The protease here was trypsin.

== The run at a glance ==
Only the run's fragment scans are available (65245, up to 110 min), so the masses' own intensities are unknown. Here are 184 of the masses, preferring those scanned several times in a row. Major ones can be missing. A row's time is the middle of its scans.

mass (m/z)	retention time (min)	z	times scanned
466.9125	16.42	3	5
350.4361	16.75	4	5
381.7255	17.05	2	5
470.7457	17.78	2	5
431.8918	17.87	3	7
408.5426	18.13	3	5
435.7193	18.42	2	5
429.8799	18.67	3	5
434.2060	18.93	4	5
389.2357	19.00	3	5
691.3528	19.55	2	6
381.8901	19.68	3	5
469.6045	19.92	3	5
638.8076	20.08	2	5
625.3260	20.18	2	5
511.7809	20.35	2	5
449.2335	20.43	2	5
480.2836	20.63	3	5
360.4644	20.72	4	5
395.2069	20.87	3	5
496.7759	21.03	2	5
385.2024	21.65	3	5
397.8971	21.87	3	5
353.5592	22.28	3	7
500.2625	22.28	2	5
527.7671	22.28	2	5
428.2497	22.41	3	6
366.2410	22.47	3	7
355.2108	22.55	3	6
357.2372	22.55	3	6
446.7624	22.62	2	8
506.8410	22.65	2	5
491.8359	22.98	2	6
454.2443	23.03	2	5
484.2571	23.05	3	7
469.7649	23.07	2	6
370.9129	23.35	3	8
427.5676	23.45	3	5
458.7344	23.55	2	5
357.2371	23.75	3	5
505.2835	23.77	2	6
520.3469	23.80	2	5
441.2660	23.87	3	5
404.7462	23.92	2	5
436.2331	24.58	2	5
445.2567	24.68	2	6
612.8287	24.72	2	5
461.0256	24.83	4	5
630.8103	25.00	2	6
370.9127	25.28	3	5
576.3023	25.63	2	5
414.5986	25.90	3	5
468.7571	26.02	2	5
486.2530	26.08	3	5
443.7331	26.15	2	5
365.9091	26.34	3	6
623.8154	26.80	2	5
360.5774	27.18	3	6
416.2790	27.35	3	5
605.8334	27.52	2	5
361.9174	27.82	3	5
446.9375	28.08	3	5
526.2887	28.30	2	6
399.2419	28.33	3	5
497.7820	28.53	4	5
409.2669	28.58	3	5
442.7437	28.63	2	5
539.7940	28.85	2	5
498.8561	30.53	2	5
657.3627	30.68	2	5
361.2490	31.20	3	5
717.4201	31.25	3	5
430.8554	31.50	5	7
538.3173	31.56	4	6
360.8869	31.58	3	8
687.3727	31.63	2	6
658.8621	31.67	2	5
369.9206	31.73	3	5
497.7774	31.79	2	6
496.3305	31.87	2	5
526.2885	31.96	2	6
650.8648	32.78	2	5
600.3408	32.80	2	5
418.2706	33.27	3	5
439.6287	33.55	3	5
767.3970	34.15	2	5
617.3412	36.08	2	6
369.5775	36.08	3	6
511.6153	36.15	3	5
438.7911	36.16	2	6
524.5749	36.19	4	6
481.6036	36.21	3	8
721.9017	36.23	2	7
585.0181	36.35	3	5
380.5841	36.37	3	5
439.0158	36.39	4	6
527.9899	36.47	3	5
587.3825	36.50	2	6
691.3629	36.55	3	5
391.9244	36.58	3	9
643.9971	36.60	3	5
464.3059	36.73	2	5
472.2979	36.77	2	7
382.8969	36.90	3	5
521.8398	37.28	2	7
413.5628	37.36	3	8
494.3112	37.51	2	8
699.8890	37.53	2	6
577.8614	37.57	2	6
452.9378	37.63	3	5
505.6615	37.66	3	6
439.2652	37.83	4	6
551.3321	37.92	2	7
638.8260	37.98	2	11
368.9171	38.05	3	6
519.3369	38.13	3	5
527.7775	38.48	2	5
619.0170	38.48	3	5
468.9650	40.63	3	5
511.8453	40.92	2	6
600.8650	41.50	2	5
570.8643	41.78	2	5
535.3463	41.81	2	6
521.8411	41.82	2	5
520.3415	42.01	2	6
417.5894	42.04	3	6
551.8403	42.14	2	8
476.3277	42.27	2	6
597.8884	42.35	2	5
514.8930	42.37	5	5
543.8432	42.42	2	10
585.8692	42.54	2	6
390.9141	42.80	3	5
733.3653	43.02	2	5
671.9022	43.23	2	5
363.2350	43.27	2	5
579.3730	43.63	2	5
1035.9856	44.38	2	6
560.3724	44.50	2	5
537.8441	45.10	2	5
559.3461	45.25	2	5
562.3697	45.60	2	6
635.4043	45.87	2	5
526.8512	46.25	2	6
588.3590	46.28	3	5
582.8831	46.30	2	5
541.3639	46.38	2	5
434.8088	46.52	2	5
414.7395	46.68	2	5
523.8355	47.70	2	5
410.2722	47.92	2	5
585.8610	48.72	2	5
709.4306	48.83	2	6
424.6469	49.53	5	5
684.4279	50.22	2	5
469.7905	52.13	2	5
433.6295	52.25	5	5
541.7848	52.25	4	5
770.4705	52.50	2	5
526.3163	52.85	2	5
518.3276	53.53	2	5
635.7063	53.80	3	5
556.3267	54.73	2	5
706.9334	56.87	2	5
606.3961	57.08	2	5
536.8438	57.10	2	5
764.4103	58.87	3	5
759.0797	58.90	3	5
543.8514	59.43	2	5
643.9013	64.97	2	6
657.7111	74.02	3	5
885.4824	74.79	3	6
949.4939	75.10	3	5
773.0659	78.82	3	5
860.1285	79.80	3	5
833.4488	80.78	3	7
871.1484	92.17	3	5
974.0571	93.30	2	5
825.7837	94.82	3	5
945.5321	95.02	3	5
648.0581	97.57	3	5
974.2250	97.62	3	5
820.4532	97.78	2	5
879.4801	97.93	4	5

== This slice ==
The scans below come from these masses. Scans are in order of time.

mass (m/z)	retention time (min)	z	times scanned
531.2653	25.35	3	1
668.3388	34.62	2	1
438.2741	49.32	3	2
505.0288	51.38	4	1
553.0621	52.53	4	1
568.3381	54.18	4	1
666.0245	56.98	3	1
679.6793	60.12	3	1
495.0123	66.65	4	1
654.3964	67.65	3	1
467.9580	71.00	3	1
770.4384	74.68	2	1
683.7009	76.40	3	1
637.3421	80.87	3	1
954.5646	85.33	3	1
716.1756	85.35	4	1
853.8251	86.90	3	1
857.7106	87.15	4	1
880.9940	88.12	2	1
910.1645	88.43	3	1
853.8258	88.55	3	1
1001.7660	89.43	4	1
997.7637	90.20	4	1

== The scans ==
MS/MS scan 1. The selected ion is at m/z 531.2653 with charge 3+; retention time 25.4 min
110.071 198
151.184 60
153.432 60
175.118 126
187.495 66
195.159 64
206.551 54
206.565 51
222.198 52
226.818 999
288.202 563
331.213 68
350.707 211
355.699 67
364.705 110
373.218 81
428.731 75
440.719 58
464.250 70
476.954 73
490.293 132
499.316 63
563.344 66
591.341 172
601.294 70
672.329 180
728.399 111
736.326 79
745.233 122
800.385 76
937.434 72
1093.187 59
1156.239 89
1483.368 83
Possible peptides:
1) (+304.21)-QGTHQAM(+15.99)DDIR - 99%
Peak identities:
175.118,y(1) +R
288.202,y(2) +I
736.326,y(6)
490.293,b(2) +(+304.21)-QG
591.341,b(3) +T
728.399,b(4) +H
364.705,b(4)(2+)
428.731,b(5)(2+) +Q
464.250,b(6)(2+) +A
601.294,y(5)-CH4SO
672.329,y(6)-CH4SO
800.385,y(7)-CH4SO
355.699,b(4)-H2O(2+)
563.344,a(3)
110.071,imm(H)

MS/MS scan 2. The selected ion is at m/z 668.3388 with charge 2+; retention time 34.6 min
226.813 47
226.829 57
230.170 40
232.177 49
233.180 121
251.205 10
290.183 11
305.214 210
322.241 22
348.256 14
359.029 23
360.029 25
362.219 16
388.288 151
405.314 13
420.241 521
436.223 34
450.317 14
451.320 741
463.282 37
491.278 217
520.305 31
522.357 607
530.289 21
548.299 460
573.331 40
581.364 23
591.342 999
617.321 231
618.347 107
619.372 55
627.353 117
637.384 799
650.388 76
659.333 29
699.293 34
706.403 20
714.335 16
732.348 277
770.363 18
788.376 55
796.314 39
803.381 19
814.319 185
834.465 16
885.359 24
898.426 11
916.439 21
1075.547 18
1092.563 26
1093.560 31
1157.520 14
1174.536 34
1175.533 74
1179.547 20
Possible peptides:
1) (+304.21)-DAGC(+47.98)DAK(+304.21) - 90%
Peak identities:
451.320,y(1) +K(+304.21)
522.357,y(2) +A
637.384,y(3) +D
788.376,y(4) +C(+47.98)
916.439,y(6) +AG
420.241,b(1) +(+304.21)-D
491.278,b(2) +A
548.299,b(3) +G
699.293,b(4) +C(+47.98)
814.319,b(5) +D
885.359,b(6) +A
619.372,y(3)-H2O
770.363,y(4)-H2O
898.426,y(6)-H2O
530.289,b(3)-H2O
796.314,b(5)-H2O
463.282,a(2)
520.305,a(3)
659.333,precursor-H2O(2+)
305.214,tag ion

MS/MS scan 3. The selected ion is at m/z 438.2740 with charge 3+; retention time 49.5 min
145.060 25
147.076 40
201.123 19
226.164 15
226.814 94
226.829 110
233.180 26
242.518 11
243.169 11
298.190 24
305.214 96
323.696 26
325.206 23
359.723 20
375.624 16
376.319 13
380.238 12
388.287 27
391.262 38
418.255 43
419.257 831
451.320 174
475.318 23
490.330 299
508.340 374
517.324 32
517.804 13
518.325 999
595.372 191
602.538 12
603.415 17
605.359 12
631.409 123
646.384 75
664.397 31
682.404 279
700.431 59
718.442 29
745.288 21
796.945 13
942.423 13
Possible peptides:
1) (+304.21)-NVLSSGK(+304.21) - 99%
Peak identities:
451.320,y(1) +K(+304.21)
226.164,y(1)(2+)
508.340,y(2) +G
595.372,y(3) +S
298.190,y(3)(2+)
682.404,y(4) +S
419.257,b(1) +(+304.21)-N
518.325,b(2) +V
631.409,b(3) +L
718.442,b(4) +S
664.397,y(4)-H2O
700.431,b(4)-H2O
391.262,a(1)
490.330,a(2)
603.415,a(3)
145.060,internal-SG
201.123,internal-LS
305.214,tag ion

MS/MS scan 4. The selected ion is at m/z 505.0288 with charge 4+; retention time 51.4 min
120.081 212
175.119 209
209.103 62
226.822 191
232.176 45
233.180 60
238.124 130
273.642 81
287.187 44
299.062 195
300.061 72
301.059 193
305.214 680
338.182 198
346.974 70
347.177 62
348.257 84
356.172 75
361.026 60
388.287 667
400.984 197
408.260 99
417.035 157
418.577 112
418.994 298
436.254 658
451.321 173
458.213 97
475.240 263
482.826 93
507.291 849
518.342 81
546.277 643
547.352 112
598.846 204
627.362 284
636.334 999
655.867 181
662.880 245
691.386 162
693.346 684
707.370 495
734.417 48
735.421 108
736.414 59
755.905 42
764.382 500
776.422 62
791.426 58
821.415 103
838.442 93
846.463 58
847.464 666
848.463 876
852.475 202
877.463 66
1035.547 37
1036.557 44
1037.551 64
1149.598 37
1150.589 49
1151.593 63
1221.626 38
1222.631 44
Possible peptides:
1) (+304.21)-MAEANK(+304.21)AFAHYR - 99%
Peak identities:
175.119,y(1) +R
338.182,y(2) +Y
475.240,y(3) +H
238.124,y(3)(2+)
546.277,y(4) +A
273.642,y(4)(2+)
693.346,y(5) +F
347.177,y(5)(2+)
764.382,y(6) +A
598.846,y(7)(2+) +K(+304.21)
655.867,y(8)(2+) +N
691.386,y(9)(2+) +A
755.905,y(10)(2+) +E
791.426,y(11)(2+) +A
436.254,b(1) +(+304.21)-M
507.291,b(2) +A
636.334,b(3) +E
707.370,b(4) +A
821.415,b(5) +N
627.362,b(6)(2+) +K(+304.21)
662.880,b(7)(2+) +A
736.414,b(8)(2+) +F
458.213,y(3)-NH3
408.260,a(1)
209.103,internal-AH
356.172,internal-FAH
547.352,internal-NK(+304.21)
120.081,imm(F)
305.214,tag ion

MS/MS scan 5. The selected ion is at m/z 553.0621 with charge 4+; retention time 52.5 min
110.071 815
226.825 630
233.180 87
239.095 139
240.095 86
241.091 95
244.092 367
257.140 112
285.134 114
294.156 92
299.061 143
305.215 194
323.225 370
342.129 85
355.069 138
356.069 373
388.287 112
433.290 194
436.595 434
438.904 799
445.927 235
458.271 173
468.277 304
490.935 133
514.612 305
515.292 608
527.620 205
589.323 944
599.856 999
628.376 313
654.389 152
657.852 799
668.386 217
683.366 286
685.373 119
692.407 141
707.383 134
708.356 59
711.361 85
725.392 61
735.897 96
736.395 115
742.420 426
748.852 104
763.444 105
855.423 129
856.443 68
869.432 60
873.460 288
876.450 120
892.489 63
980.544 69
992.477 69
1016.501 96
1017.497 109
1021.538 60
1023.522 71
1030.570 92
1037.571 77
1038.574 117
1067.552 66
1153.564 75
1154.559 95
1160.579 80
Possible peptides:
1) (+304.21)-QK(+304.21)FEGHMNLGPSVR with an M+1 precursor - 99%
Peak identities:
458.271,y(4)
515.292,y(5) +G
628.376,y(6) +L
742.420,y(7) +N
873.460,y(8) +M
433.290,b(2)(2+) +(+304.21)-QK(+304.21)
599.856,b(5)(2+) +FEG
668.386,b(6)(2+) +H
445.927,b(6)(3+)
527.620,b(8)(3+) +MN
725.392,y(7)-NH3
110.071,imm(H)
305.215,tag ion

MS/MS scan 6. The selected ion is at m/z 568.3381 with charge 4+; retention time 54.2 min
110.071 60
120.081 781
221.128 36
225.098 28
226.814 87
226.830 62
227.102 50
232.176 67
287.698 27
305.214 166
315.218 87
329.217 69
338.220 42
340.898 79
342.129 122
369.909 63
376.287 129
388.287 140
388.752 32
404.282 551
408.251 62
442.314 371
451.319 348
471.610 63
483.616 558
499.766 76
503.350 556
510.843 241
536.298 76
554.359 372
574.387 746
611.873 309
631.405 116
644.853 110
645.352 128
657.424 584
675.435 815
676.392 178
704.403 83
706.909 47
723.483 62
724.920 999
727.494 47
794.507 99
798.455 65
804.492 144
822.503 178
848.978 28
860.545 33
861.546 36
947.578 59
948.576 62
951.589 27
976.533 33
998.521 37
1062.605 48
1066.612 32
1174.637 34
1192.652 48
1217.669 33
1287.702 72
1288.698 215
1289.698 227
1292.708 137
Possible peptides:
1) (+304.21)-VVATFPEDSHK(+304.21)K(+304.21) - 99%
Peak identities:
451.319,y(1) +K(+304.21)
442.314,y(2)(2+) +K(+304.21)
510.843,y(3)(2+) +H
340.898,y(3)(3+)
554.359,y(4)(2+) +S
369.909,y(4)(3+)
611.873,y(5)(2+) +D
408.251,y(5)(3+)
676.392,y(6)(2+) +E
724.920,y(7)(2+) +P
483.616,y(7)(3+)
798.455,y(8)(2+) +F
848.978,y(9)(2+) +T
404.282,b(1) +(+304.21)-V
503.350,b(2) +V
574.387,b(3) +A
675.435,b(4) +T
822.503,b(5) +F
657.424,b(4)-H2O
804.492,b(5)-H2O
376.287,a(1)
794.507,a(5)
225.098,internal-SH
227.102,internal-PE
342.129,internal-PED
998.521,internal-PEDSHK(+304.21)
110.071,imm(H)
120.081,imm(F)
305.214,tag ion

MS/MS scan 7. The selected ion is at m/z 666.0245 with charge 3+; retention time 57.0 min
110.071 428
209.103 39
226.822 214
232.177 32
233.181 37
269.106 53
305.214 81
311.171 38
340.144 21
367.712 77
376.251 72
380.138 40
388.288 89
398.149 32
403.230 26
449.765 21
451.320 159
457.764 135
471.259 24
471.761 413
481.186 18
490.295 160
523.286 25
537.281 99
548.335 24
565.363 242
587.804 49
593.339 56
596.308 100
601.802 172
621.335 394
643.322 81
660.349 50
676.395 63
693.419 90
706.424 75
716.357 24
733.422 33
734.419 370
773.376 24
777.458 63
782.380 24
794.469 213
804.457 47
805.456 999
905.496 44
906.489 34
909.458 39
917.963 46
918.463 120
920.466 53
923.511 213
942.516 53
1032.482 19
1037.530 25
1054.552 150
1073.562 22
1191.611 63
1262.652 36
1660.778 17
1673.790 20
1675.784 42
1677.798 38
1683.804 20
Possible peptides:
1) (+304.21)-ANMLAHMETQNK(+304.21) - 99%
Peak identities:
451.320,y(1) +K(+304.21)
565.363,y(2) +N
693.419,y(3) +Q
794.469,y(4) +T
923.511,y(5) +E
1054.552,y(6) +M
1191.611,y(7) +H
596.308,y(7)(2+)
1262.652,y(8) +A
376.251,b(1) +(+304.21)-A
490.295,b(2) +N
621.335,b(3) +M
734.419,b(4) +L
805.456,b(5) +A
942.516,b(6) +H
471.761,b(6)(2+)
1073.562,b(7) +M
537.281,b(7)(2+)
601.802,b(8)(2+) +E
716.357,b(10)(2+) +TQ
773.376,b(11)(2+) +N
548.335,y(2)-NH3
676.395,y(3)-NH3
905.496,y(5)-H2O
906.489,y(5)-NH3
1037.530,y(6)-NH3
643.322,b(9)-H2O(2+)
593.339,a(3)
706.424,a(4)
777.458,a(5)
660.349,precursor-NH3(3+)
209.103,internal-AH
269.106,internal-HM
340.144,internal-AHM
380.138,internal-HME-H2O
398.149,internal-HME
110.071,imm(H)
305.214,tag ion

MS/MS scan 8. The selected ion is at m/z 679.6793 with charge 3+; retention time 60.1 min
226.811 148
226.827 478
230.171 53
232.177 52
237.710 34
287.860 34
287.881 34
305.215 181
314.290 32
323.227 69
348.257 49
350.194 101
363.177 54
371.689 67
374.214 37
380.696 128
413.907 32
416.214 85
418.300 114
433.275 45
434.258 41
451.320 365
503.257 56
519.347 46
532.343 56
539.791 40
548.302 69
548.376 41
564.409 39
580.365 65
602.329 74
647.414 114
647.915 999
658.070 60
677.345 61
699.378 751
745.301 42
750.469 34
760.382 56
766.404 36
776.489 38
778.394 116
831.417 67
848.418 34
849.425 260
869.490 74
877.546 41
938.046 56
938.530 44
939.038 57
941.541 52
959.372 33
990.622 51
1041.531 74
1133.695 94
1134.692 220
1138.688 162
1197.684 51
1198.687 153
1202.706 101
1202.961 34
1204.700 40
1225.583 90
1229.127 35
Possible peptides:
1) (+304.21)-ENETAFGDGIPVEQAR - 99%
Peak identities:
374.214,y(3) +QAR
503.257,y(4) +E
602.329,y(5) +V
699.378,y(6) +P
350.194,y(6)(2+)
869.490,y(8) +GI
1041.531,y(10) +GD
434.258,b(1) +(+304.21)-E
548.302,b(2) +N
677.345,b(3) +E
778.394,b(4) +T
849.425,b(5) +A
1225.583,b(9)
760.382,b(4)-H2O
831.417,b(5)-H2O
305.215,tag ion

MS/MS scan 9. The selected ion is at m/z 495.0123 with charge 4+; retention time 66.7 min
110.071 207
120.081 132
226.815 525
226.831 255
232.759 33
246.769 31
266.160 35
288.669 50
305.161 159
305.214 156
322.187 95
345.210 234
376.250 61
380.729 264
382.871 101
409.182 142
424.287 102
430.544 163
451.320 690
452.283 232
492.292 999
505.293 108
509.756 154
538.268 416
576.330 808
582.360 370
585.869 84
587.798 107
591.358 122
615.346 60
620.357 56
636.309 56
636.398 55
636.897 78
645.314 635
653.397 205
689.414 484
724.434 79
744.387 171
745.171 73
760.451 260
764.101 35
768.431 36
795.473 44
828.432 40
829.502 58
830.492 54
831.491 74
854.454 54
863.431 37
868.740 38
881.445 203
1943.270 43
Possible peptides:
1) (+304.21)-FYEHHGVDPVGIFR - 99%
Peak identities:
322.187,y(2) +FR
492.292,y(4) +GI
591.358,y(5) +V
452.283,b(1) +(+304.21)-F
615.346,b(2) +Y
744.387,b(3) +E
881.445,b(4) +H
509.756,b(5)(2+) +H
538.268,b(6)(2+) +G
587.798,b(7)(2+) +V
645.314,b(8)(2+) +D
430.544,b(8)(3+)
828.432,b(12)(2+)
305.161,y(2)-NH3
863.431,b(4)-H2O
636.309,b(8)-H2O(2+)
424.287,a(1)
409.182,internal-HGVD
110.071,imm(H)
120.081,imm(F)
305.214,tag ion
Probable second peptide in the scan: (+304.21)-AEAIAAAMK(+304.21) (3+), giving y(1) 451.320, b(2) 505.293, b(3) 576.330, y(2) 582.360, y(3) 653.397, b(4) 689.414, y(4) 724.434, b(5) 760.451, y(5) 795.473, b(6) 831.491

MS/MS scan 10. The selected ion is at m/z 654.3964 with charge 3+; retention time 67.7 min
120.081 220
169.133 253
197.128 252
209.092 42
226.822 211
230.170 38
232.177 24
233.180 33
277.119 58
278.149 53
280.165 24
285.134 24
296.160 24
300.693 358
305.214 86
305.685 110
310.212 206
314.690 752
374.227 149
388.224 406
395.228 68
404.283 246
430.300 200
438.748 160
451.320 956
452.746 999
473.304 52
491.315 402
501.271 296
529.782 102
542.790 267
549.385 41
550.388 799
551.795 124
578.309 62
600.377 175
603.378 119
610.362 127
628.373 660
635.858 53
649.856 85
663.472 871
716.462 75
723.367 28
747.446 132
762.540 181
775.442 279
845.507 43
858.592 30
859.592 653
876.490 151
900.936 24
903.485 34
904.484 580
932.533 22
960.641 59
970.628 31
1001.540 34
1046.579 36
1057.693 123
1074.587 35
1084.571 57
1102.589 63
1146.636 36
Possible peptides:
1) (+304.21)-VSHFEPTPVLVK(+304.21) - 99%
Peak identities:
451.320,y(1) +K(+304.21)
550.388,y(2) +V
663.472,y(3) +L
762.540,y(4) +V
859.592,y(5) +P
430.300,y(5)(2+)
960.641,y(6) +T
1057.693,y(7) +P
404.283,b(1) +(+304.21)-V
491.315,b(2) +S
628.373,b(3) +H
314.690,b(3)(2+)
775.442,b(4) +F
388.224,b(4)(2+)
904.484,b(5) +E
452.746,b(5)(2+)
1001.540,b(6) +P
501.271,b(6)(2+)
1102.589,b(7) +T
551.795,b(7)(2+)
649.856,b(9)(2+) +PV
473.304,b(2)-H2O
610.362,b(3)-H2O
305.685,b(3)-H2O(2+)
1084.571,b(7)-H2O
542.790,b(7)-H2O(2+)
600.377,a(3)
747.446,a(4)
876.490,a(5)
1074.587,a(7)
169.133,internal-PV-CO
197.128,internal-PV
277.119,internal-FE
278.149,internal-PTP-H2O
285.134,internal-HF
296.160,internal-PTP
310.212,internal-PVL
395.228,internal-PTPV
120.081,imm(F)
305.214,tag ion

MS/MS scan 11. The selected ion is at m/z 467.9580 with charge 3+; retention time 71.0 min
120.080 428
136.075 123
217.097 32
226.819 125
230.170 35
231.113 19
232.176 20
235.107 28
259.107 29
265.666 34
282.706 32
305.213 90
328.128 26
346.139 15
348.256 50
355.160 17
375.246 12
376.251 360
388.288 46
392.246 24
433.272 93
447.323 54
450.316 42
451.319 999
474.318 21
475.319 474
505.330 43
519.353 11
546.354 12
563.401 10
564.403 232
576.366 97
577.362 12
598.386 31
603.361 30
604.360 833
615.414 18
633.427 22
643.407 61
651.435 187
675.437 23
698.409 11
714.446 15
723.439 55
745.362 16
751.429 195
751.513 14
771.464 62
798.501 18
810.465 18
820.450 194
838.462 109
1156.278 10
Possible peptides:
1) (+304.21)-AVEFSLK(+304.21) - 99%
Peak identities:
451.319,y(1) +K(+304.21)
564.403,y(2) +L
282.706,y(2)(2+)
651.435,y(3) +S
798.501,y(4) +F
376.251,b(1) +(+304.21)-A
475.319,b(2) +V
604.360,b(3) +E
751.429,b(4) +F
838.462,b(5) +S
633.427,y(3)-H2O
820.450,b(5)-H2O
348.256,a(1)
447.323,a(2)
576.366,a(3)
723.439,a(4)
810.465,a(5)
217.097,internal-FS-H2O
235.107,internal-FS
120.080,imm(F)
305.213,tag ion

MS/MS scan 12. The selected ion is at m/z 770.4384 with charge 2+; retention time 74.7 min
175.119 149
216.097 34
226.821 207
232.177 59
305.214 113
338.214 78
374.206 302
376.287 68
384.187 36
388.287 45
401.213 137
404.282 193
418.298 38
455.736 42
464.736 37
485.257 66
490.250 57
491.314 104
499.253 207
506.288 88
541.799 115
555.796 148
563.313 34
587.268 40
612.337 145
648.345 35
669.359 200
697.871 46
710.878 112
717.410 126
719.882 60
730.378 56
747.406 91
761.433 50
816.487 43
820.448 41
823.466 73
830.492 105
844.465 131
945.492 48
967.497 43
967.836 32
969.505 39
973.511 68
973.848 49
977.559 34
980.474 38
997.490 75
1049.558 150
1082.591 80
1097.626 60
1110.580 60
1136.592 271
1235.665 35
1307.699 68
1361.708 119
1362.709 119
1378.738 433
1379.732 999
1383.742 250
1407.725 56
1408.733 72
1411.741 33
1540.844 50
Possible peptides:
1) (+304.21)-VSPEIFSTSLR - 99%
Peak identities:
175.119,y(1) +R
563.313,y(5)
823.466,y(7) +IF
1049.558,y(9) +PE
1136.592,y(10) +S
404.282,b(1) +(+304.21)-V
491.314,b(2) +S
717.410,b(4) +PE
830.492,b(5) +I
977.559,b(6) +F
376.287,a(1)
761.433,precursor-H2O(2+)
305.214,tag ion
Probable second peptide in the scan: (+304.21)-RGNDYSILNTVSENLTYK(+304.21)PER (4+), giving y(3) 401.213, b(4) 747.406, y(6) 1097.626, b(7) 1110.580

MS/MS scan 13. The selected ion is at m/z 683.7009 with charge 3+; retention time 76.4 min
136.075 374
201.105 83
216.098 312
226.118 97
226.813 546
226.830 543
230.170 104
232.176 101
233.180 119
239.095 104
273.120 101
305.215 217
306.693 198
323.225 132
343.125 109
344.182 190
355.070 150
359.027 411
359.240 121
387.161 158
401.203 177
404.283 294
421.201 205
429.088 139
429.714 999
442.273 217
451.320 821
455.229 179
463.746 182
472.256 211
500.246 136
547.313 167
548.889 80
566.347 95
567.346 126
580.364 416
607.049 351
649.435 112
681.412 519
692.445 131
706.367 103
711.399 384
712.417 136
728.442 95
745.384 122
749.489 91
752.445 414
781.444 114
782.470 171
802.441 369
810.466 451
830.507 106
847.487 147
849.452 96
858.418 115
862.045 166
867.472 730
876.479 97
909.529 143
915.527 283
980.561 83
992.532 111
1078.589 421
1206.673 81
Possible peptides:
1) (+304.21)-HMNNGIYLSLQDLAR - 95%
Peak identities:
359.240,y(3) +LAR
802.441,y(7)
915.527,y(8) +L
1078.589,y(9) +Y
442.273,b(1) +(+304.21)-H
344.182,b(3)(2+) +MN
401.203,b(4)(2+) +N
858.418,b(5) +G
429.714,b(5)(2+)
421.201,b(5)-NH3(2+)
136.075,imm(Y)
305.215,tag ion

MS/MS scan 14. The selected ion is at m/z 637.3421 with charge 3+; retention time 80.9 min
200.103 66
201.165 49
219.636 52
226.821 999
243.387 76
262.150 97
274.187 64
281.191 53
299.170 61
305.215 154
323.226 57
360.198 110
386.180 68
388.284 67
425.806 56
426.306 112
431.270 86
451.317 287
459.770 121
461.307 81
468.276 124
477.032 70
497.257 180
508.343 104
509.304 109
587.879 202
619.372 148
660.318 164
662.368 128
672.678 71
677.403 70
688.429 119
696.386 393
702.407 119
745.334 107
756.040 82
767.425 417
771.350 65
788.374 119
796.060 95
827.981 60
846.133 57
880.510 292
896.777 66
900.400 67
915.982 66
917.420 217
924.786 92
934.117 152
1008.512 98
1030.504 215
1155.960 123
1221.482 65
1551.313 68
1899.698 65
Possible peptides:
1) (+304.21)-YLDAILEQYHQGR - 99%
Peak identities:
360.198,y(3) +QGR
497.257,y(4) +H
660.318,y(5) +Y
788.374,y(6) +Q
917.420,y(7) +E
1030.504,y(8) +L
468.276,b(1) +(+304.21)-Y
696.386,b(3) +LD
767.425,b(4) +A
880.510,b(5) +I
771.350,y(6)-NH3
386.180,y(6)-NH3(2+)
900.400,y(7)-NH3
305.215,tag ion

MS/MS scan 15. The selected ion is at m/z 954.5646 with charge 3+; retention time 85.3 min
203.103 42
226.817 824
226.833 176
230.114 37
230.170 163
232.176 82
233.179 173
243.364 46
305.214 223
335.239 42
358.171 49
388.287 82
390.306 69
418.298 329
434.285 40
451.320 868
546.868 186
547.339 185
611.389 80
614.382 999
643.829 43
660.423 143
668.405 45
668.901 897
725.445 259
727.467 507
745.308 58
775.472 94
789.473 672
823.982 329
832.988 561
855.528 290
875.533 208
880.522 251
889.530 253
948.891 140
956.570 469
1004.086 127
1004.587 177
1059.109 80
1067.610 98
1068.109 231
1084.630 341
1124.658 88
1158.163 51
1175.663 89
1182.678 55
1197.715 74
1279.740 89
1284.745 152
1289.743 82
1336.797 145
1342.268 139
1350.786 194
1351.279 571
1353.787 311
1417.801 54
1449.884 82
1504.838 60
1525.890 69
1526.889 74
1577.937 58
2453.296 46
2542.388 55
Possible peptides:
1) (+304.21)-LELK(+304.21)EDIQSIQTQLYK(+304.21) - 99%
Peak identities:
451.320,y(1) +K(+304.21)
614.382,y(2) +Y
727.467,y(3) +L
855.528,y(4) +Q
956.570,y(5) +T
1084.630,y(6) +Q
1197.715,y(7) +I
1284.745,y(8) +S
1525.890,y(10) +IQ
418.298,b(1) +(+304.21)-L
547.339,b(2) +E
660.423,b(3) +L
546.868,b(4)(2+) +K(+304.21)
611.389,b(5)(2+) +E
1336.797,b(6) +D
668.901,b(6)(2+)
1449.884,b(7) +I
725.445,b(7)(2+)
1577.937,b(8) +Q
789.473,b(8)(2+)
832.988,b(9)(2+) +S
889.530,b(10)(2+) +I
1004.086,b(12)(2+) +QT
1068.109,b(13)(2+) +Q
1124.658,b(14)(2+) +L
1067.610,y(6)-NH3
823.982,b(9)-H2O(2+)
880.522,b(10)-H2O(2+)
1059.109,b(13)-H2O(2+)
390.306,a(1)
948.891,precursor-NH3(3+)
230.114,internal-QT
358.171,internal-QTQ
305.214,tag ion
1004.587,b(12)(2+) iso1
1526.889,y(10) iso1

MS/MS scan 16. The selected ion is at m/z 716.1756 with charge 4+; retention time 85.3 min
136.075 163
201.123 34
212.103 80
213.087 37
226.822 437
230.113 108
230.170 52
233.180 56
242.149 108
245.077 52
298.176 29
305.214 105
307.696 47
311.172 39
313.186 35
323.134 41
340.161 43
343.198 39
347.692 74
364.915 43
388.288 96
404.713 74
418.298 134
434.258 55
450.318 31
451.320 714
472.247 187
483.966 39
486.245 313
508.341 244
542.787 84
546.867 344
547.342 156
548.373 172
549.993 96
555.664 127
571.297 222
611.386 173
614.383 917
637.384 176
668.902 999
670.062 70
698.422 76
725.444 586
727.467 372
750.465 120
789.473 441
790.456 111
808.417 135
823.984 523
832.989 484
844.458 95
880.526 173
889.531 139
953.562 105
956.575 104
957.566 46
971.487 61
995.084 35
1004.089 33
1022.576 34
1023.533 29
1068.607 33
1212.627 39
Same neutral mass as scan 15, in a different charge state and at about the same time. Recurring here: scan 15's b(8)(2+), b(9)(2+), b(10)(2+), b(12)(2+), y(1), y(2), y(3) and y(5).
Possible peptides:
1) (+304.21)-LELK(+304.21)EDIQSIQTQLYK(+304.21) - 99%
Peak identities:
451.320,y(1) +K(+304.21)
614.383,y(2) +Y
307.696,y(2)(2+)
727.467,y(3) +L
956.575,y(5) +TQ
418.298,b(1) +(+304.21)-L
547.342,b(2) +E
546.867,b(4)(2+) +LK(+304.21)
611.386,b(5)(2+) +E
668.902,b(6)(2+) +D
725.444,b(7)(2+) +I
789.473,b(8)(2+) +Q
832.989,b(9)(2+) +S
889.531,b(10)(2+) +I
953.562,b(11)(2+) +Q
1004.089,b(12)(2+) +T
823.984,b(9)-H2O(2+)
880.526,b(10)-H2O(2+)
995.084,b(12)-H2O(2+)
201.123,internal-SI
212.103,internal-QT-H2O
230.113,internal-QT
242.149,internal-IQ
245.077,internal-ED
343.198,internal-IQT
136.075,imm(Y)
305.214,tag ion
Probable second peptide in the scan: (+304.21)-EIM(+15.99)NYIGALALEGK(+304.21) (3+), giving y(2) 508.341, y(3) 637.384, y(4) 750.465, b(4) 808.417, b(5) 971.487, b(8) 1212.627

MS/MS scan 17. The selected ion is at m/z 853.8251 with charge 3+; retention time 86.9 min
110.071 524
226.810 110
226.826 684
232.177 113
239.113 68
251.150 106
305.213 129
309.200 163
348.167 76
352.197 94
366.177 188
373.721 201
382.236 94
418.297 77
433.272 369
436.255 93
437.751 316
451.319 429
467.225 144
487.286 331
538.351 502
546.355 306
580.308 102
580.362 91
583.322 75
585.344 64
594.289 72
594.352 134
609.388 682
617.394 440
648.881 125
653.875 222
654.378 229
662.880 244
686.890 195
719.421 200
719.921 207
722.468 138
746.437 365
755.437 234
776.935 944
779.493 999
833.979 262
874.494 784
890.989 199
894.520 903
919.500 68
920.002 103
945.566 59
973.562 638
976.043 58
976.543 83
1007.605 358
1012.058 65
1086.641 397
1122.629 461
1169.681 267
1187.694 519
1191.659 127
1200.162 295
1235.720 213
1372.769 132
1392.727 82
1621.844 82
Possible peptides:
1) (+304.21)-QLAEQVLTHLDLN(+0.98)GIASK(+304.21) - 99%
Peak identities:
451.319,y(1) +K(+304.21)
538.351,y(2) +S
609.388,y(3) +A
722.468,y(4) +I
779.493,y(5) +G
894.520,y(6) +N(+0.98)
1007.605,y(7) +L
1122.629,y(8) +D
1235.720,y(9) +L
1372.769,y(10) +H
686.890,y(10)(2+)
433.272,b(1) +(+304.21)-Q
546.355,b(2) +L
617.394,b(3) +A
746.437,b(4) +E
874.494,b(5) +Q
973.562,b(6) +V
1086.641,b(7) +L
1187.694,b(8) +T
662.880,b(9)(2+) +H
719.421,b(10)(2+) +L
776.935,b(11)(2+) +D
890.989,b(13)(2+) +LN(+0.98)
919.500,b(14)(2+) +G
976.043,b(15)(2+) +I
1169.681,b(8)-H2O
653.875,b(9)-H2O(2+)
945.566,a(6)
239.113,internal-TH
251.150,internal-HL
352.197,internal-LTH
366.177,internal-HLD
467.225,internal-THLD
110.071,imm(H)
305.213,tag ion
654.378,b(9)-H2O(2+) iso1
719.921,b(10)(2+) iso1
920.002,b(14)(2+) iso1
976.543,b(15)(2+) iso1

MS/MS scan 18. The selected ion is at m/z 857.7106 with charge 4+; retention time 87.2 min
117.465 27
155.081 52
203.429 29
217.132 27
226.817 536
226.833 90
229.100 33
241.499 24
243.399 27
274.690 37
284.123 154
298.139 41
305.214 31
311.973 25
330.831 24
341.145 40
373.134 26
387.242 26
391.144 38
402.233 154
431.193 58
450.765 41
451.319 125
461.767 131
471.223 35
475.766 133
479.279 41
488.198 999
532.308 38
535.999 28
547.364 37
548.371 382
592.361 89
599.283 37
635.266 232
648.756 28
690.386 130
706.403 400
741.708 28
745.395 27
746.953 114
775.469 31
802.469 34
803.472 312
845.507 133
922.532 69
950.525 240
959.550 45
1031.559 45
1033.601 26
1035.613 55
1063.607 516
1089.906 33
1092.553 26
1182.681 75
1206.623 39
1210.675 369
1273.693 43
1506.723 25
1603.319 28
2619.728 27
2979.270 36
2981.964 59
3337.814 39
Possible peptides:
1) (+304.21)-WQALPMLEQPVAAGEM(+15.99)SPVINPAEPK(+304.21) - 90%
Peak identities:
451.319,y(1) +K(+304.21)
548.371,y(2) +P
274.690,y(2)(2+)
845.507,y(5) +PAE
959.550,y(6) +N
690.386,b(3) +(+304.21)-WQA
803.472,b(4) +L
1031.559,b(6) +PM
1273.693,b(8) +LE
305.214,tag ion

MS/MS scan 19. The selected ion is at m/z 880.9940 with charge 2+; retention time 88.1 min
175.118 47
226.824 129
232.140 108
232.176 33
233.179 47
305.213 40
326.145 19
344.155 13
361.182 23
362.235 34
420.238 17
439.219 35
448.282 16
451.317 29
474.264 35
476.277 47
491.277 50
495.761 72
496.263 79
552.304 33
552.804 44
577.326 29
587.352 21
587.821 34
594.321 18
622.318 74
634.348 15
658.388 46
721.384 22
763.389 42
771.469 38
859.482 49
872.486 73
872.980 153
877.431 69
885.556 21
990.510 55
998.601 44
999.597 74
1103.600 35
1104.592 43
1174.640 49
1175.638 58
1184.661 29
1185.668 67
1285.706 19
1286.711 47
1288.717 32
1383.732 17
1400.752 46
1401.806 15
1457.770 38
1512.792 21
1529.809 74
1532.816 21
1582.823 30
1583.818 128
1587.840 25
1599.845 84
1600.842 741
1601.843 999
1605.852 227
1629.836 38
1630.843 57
Possible peptides:
1) (+304.21)-GNTGENLLALLEGR - 99%
Peak identities:
175.118,y(1) +R
232.140,y(2) +G
361.182,y(3) +E
474.264,y(4) +L
587.352,y(5) +L
658.388,y(6) +A
771.469,y(7) +L
998.601,y(9) +NL
1184.661,y(11) +GE
1285.706,y(12) +T
362.235,b(1) +(+304.21)-G
476.277,b(2) +N
577.326,b(3) +T
634.348,b(4) +G
763.389,b(5) +E
877.431,b(6) +N
990.510,b(7) +L
1103.600,b(8) +L
1174.640,b(9) +A
344.155,y(3)-NH3
448.282,a(2)
872.486,precursor-NH3(2+)
305.213,tag ion
1175.638,b(9) iso1

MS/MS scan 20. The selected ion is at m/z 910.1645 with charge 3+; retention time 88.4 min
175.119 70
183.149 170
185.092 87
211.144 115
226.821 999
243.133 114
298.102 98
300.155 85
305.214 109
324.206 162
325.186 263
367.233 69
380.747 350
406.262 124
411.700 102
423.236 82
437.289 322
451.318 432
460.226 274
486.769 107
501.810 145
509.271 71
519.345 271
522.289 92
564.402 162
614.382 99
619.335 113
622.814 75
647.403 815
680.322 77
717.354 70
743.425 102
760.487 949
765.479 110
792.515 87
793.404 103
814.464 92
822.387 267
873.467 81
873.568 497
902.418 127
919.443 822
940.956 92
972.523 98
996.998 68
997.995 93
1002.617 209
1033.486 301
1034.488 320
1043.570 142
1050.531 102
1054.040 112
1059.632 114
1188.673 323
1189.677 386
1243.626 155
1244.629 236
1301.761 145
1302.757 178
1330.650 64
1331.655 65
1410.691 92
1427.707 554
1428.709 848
Possible peptides:
1) (+304.21)-TIQLLEGELPSPINPPSGC(+57.02)VFR - 90%
Peak identities:
175.119,y(1) +R
822.387,y(7)
411.700,y(7)(2+)
919.443,y(8) +P
460.226,y(8)(2+)
1033.486,y(9) +N
1243.626,y(11) +PI
1330.650,y(12) +S
1427.707,y(13) +P
406.262,b(1) +(+304.21)-T
519.345,b(2) +I
647.403,b(3) +Q
760.487,b(4) +L
873.568,b(5) +L
1002.617,b(6) +E
1059.632,b(7) +G
1188.673,b(8) +E
1301.761,b(9) +L
902.418,y(8)-NH3
1410.691,y(13)-NH3
183.149,internal-LP-CO
185.092,internal-PS
211.144,internal-LP
243.133,internal-LE
300.155,internal-LEG
325.186,internal-PIN
509.271,internal-PSPIN
305.214,tag ion
1034.488,y(9) iso1
1189.677,b(8) iso1
1244.629,y(11) iso1
1302.757,b(9) iso1
1331.655,y(12) iso1
1428.709,y(13) iso1

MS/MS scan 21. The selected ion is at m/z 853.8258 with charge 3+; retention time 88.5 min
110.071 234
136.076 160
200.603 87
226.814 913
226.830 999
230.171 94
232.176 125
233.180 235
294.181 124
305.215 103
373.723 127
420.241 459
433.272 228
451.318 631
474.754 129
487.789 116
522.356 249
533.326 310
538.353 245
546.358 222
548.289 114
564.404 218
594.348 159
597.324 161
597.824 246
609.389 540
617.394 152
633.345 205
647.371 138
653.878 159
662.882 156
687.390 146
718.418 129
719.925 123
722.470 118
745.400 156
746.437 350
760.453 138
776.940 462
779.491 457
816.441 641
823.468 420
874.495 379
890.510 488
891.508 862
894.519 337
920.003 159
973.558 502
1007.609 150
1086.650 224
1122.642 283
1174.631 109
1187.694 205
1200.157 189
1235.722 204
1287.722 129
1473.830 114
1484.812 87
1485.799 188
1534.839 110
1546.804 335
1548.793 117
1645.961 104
Same precursor as scan 17, but 2 min later. Recurring here: scan 17's y(2), y(3), y(4), y(5), y(6), y(7), y(8) and y(9).
Possible peptides:
1) (+304.21)-QLAEQVLTHLDLN(+0.98)GIASK(+304.21) - 99%
Peak identities:
451.318,y(1) +K(+304.21)
538.353,y(2) +S
609.389,y(3) +A
722.470,y(4) +I
779.491,y(5) +G
894.519,y(6) +N(+0.98)
1007.609,y(7) +L
1122.642,y(8) +D
1235.722,y(9) +L
1473.830,y(11) +TH
433.272,b(1) +(+304.21)-Q
546.358,b(2) +L
617.394,b(3) +A
746.437,b(4) +E
874.495,b(5) +Q
973.558,b(6) +V
1086.650,b(7) +L
1187.694,b(8) +T
662.882,b(9)(2+) +H
776.940,b(11)(2+) +LD
653.878,b(9)-H2O(2+)
1534.839,b(11)-H2O
110.071,imm(H)
305.215,tag ion

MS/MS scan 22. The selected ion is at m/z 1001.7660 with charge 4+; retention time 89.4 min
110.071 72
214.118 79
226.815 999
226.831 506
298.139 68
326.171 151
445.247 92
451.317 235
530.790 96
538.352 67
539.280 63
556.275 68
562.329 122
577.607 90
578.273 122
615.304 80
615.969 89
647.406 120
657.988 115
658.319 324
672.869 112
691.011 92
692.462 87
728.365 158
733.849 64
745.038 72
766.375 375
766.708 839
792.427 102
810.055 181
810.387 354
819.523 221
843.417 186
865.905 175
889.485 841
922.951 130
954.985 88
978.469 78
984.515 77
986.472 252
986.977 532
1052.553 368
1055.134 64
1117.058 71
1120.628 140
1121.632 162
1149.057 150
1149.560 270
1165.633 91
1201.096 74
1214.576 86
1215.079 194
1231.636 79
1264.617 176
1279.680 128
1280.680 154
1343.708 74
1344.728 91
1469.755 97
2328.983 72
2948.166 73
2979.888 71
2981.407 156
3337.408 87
Possible peptides:
1) (+304.21)-RGQDDAIM(+15.99)EEHQIQPIDMVVVNLYPFAQTVAR - 90%
Peak identities:
792.427,y(7)
889.485,y(8) +P
445.247,y(8)(2+)
1052.553,y(9) +Y
1165.633,y(10) +L
1279.680,y(11) +N
530.790,b(7)(2+)
865.905,b(12)(2+)
577.607,b(12)(3+)
615.304,b(13)(3+) +I
986.472,b(14)(2+) +Q
657.988,b(14)(3+)
1149.057,b(17)(2+) +PID
766.375,b(17)(3+)
1214.576,b(18)(2+) +M
810.055,b(18)(3+)
326.171,internal-PID
556.275,internal-PIDMV
110.071,imm(H)
766.708,b(17)(3+) iso1
810.387,b(18)(3+) iso1
986.977,b(14)(2+) iso1
1149.560,b(17)(2+) iso1
1215.079,b(18)(2+) iso1
1280.680,y(11) iso1

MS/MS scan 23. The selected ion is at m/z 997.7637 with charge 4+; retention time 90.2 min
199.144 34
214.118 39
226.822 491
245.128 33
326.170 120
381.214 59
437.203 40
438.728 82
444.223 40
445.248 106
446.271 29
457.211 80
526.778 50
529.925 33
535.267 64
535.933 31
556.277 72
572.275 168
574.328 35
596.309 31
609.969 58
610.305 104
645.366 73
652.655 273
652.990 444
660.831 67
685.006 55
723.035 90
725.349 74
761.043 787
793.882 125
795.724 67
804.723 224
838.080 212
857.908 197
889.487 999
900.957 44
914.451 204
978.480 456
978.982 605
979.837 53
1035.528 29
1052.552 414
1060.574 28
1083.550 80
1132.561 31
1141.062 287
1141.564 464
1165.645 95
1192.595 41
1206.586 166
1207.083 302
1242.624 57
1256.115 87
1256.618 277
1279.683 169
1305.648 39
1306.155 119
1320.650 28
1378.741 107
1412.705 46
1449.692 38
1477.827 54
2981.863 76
Against scan 22, this peptide measures about 16.01 Da lighter. Recurring here: that scan's y(8), y(8)(2+), y(9) and y(11). Moved by the same mass, divided by the ion's charge: scan 22's b(12)(2+) to 857.908, b(12)(3+) to 572.275, b(13)(3+) to 609.969, b(14)(2+) to 978.480, b(14)(3+) to 652.655.
Possible peptides:
1) (+304.21)-RGQDDAIMEEHQIQPIDMVVVNLYPFAQTVAR - 99%
Peak identities:
446.271,y(4)
574.328,y(5) +Q
645.366,y(6) +A
889.487,y(8) +PF
445.248,y(8)(2+)
1052.552,y(9) +Y
526.778,y(9)(2+)
1279.683,y(11) +NL
1378.741,y(12) +V
381.214,b(4)(2+)
438.728,b(5)(2+) +D
1060.574,b(7) +AI
596.309,b(8)(2+) +M
1320.650,b(9) +E
660.831,b(9)(2+)
1449.692,b(10) +E
725.349,b(10)(2+)
793.882,b(11)(2+) +H
857.908,b(12)(2+) +Q
572.275,b(12)(3+)
914.451,b(13)(2+) +I
609.969,b(13)(3+)
978.480,b(14)(2+) +Q
652.655,b(14)(3+)
685.006,b(15)(3+) +P
1083.550,b(16)(2+) +I
1141.062,b(17)(2+) +D
761.043,b(17)(3+)
1206.586,b(18)(2+) +M
804.723,b(18)(3+)
1256.115,b(19)(2+) +V
1305.648,b(20)(2+) +V
1035.528,y(9)-NH3
199.144,internal-VV
214.118,internal-VN
245.128,internal-PF
326.170,internal-PID
444.223,internal-PFAQ
457.211,internal-PIDM
556.277,internal-PIDMV
610.305,b(13)(3+) iso1
652.990,b(14)(3+) iso1
978.982,b(14)(2+) iso1
1141.564,b(17)(2+) iso1
1207.083,b(18)(2+) iso1
1306.155,b(20)(2+) iso1

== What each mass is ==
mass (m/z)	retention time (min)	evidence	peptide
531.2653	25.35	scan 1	(+304.21)-QGTHQAM(+15.99)DDIR
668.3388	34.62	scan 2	(+304.21)-DAGC(+47.98)DAK(+304.21)
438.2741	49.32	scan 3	(+304.21)-NVLSSGK(+304.21)
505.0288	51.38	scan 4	(+304.21)-MAEANK(+304.21)AFAHYR
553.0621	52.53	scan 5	(+304.21)-QK(+304.21)FEGHMNLGPSVR with an M+1 precursor
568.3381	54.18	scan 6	(+304.21)-VVATFPEDSHK(+304.21)K(+304.21)
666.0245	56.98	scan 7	(+304.21)-ANMLAHMETQNK(+304.21)
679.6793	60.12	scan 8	(+304.21)-ENETAFGDGIPVEQAR
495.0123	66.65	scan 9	(+304.21)-FYEHHGVDPVGIFR
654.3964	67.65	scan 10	(+304.21)-VSHFEPTPVLVK(+304.21)
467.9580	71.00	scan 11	(+304.21)-AVEFSLK(+304.21)
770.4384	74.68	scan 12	(+304.21)-VSPEIFSTSLR
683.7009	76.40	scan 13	(+304.21)-HMNNGIYLSLQDLAR
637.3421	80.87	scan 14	(+304.21)-YLDAILEQYHQGR
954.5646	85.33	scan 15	(+304.21)-LELK(+304.21)EDIQSIQTQLYK(+304.21)
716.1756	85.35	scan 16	(+304.21)-LELK(+304.21)EDIQSIQTQLYK(+304.21)
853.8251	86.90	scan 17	(+304.21)-QLAEQVLTHLDLN(+0.98)GIASK(+304.21)
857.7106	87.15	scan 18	(+304.21)-WQALPMLEQPVAAGEM(+15.99)SPVINPAEPK(+304.21)
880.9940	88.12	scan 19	(+304.21)-GNTGENLLALLEGR
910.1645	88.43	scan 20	(+304.21)-TIQLLEGELPSPINPPSGC(+57.02)VFR
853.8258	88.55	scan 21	(+304.21)-QLAEQVLTHLDLN(+0.98)GIASK(+304.21)
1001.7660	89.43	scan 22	(+304.21)-RGQDDAIM(+15.99)EEHQIQPIDMVVVNLYPFAQTVAR
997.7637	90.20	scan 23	(+304.21)-RGQDDAIMEEHQIQPIDMVVVNLYPFAQTVAR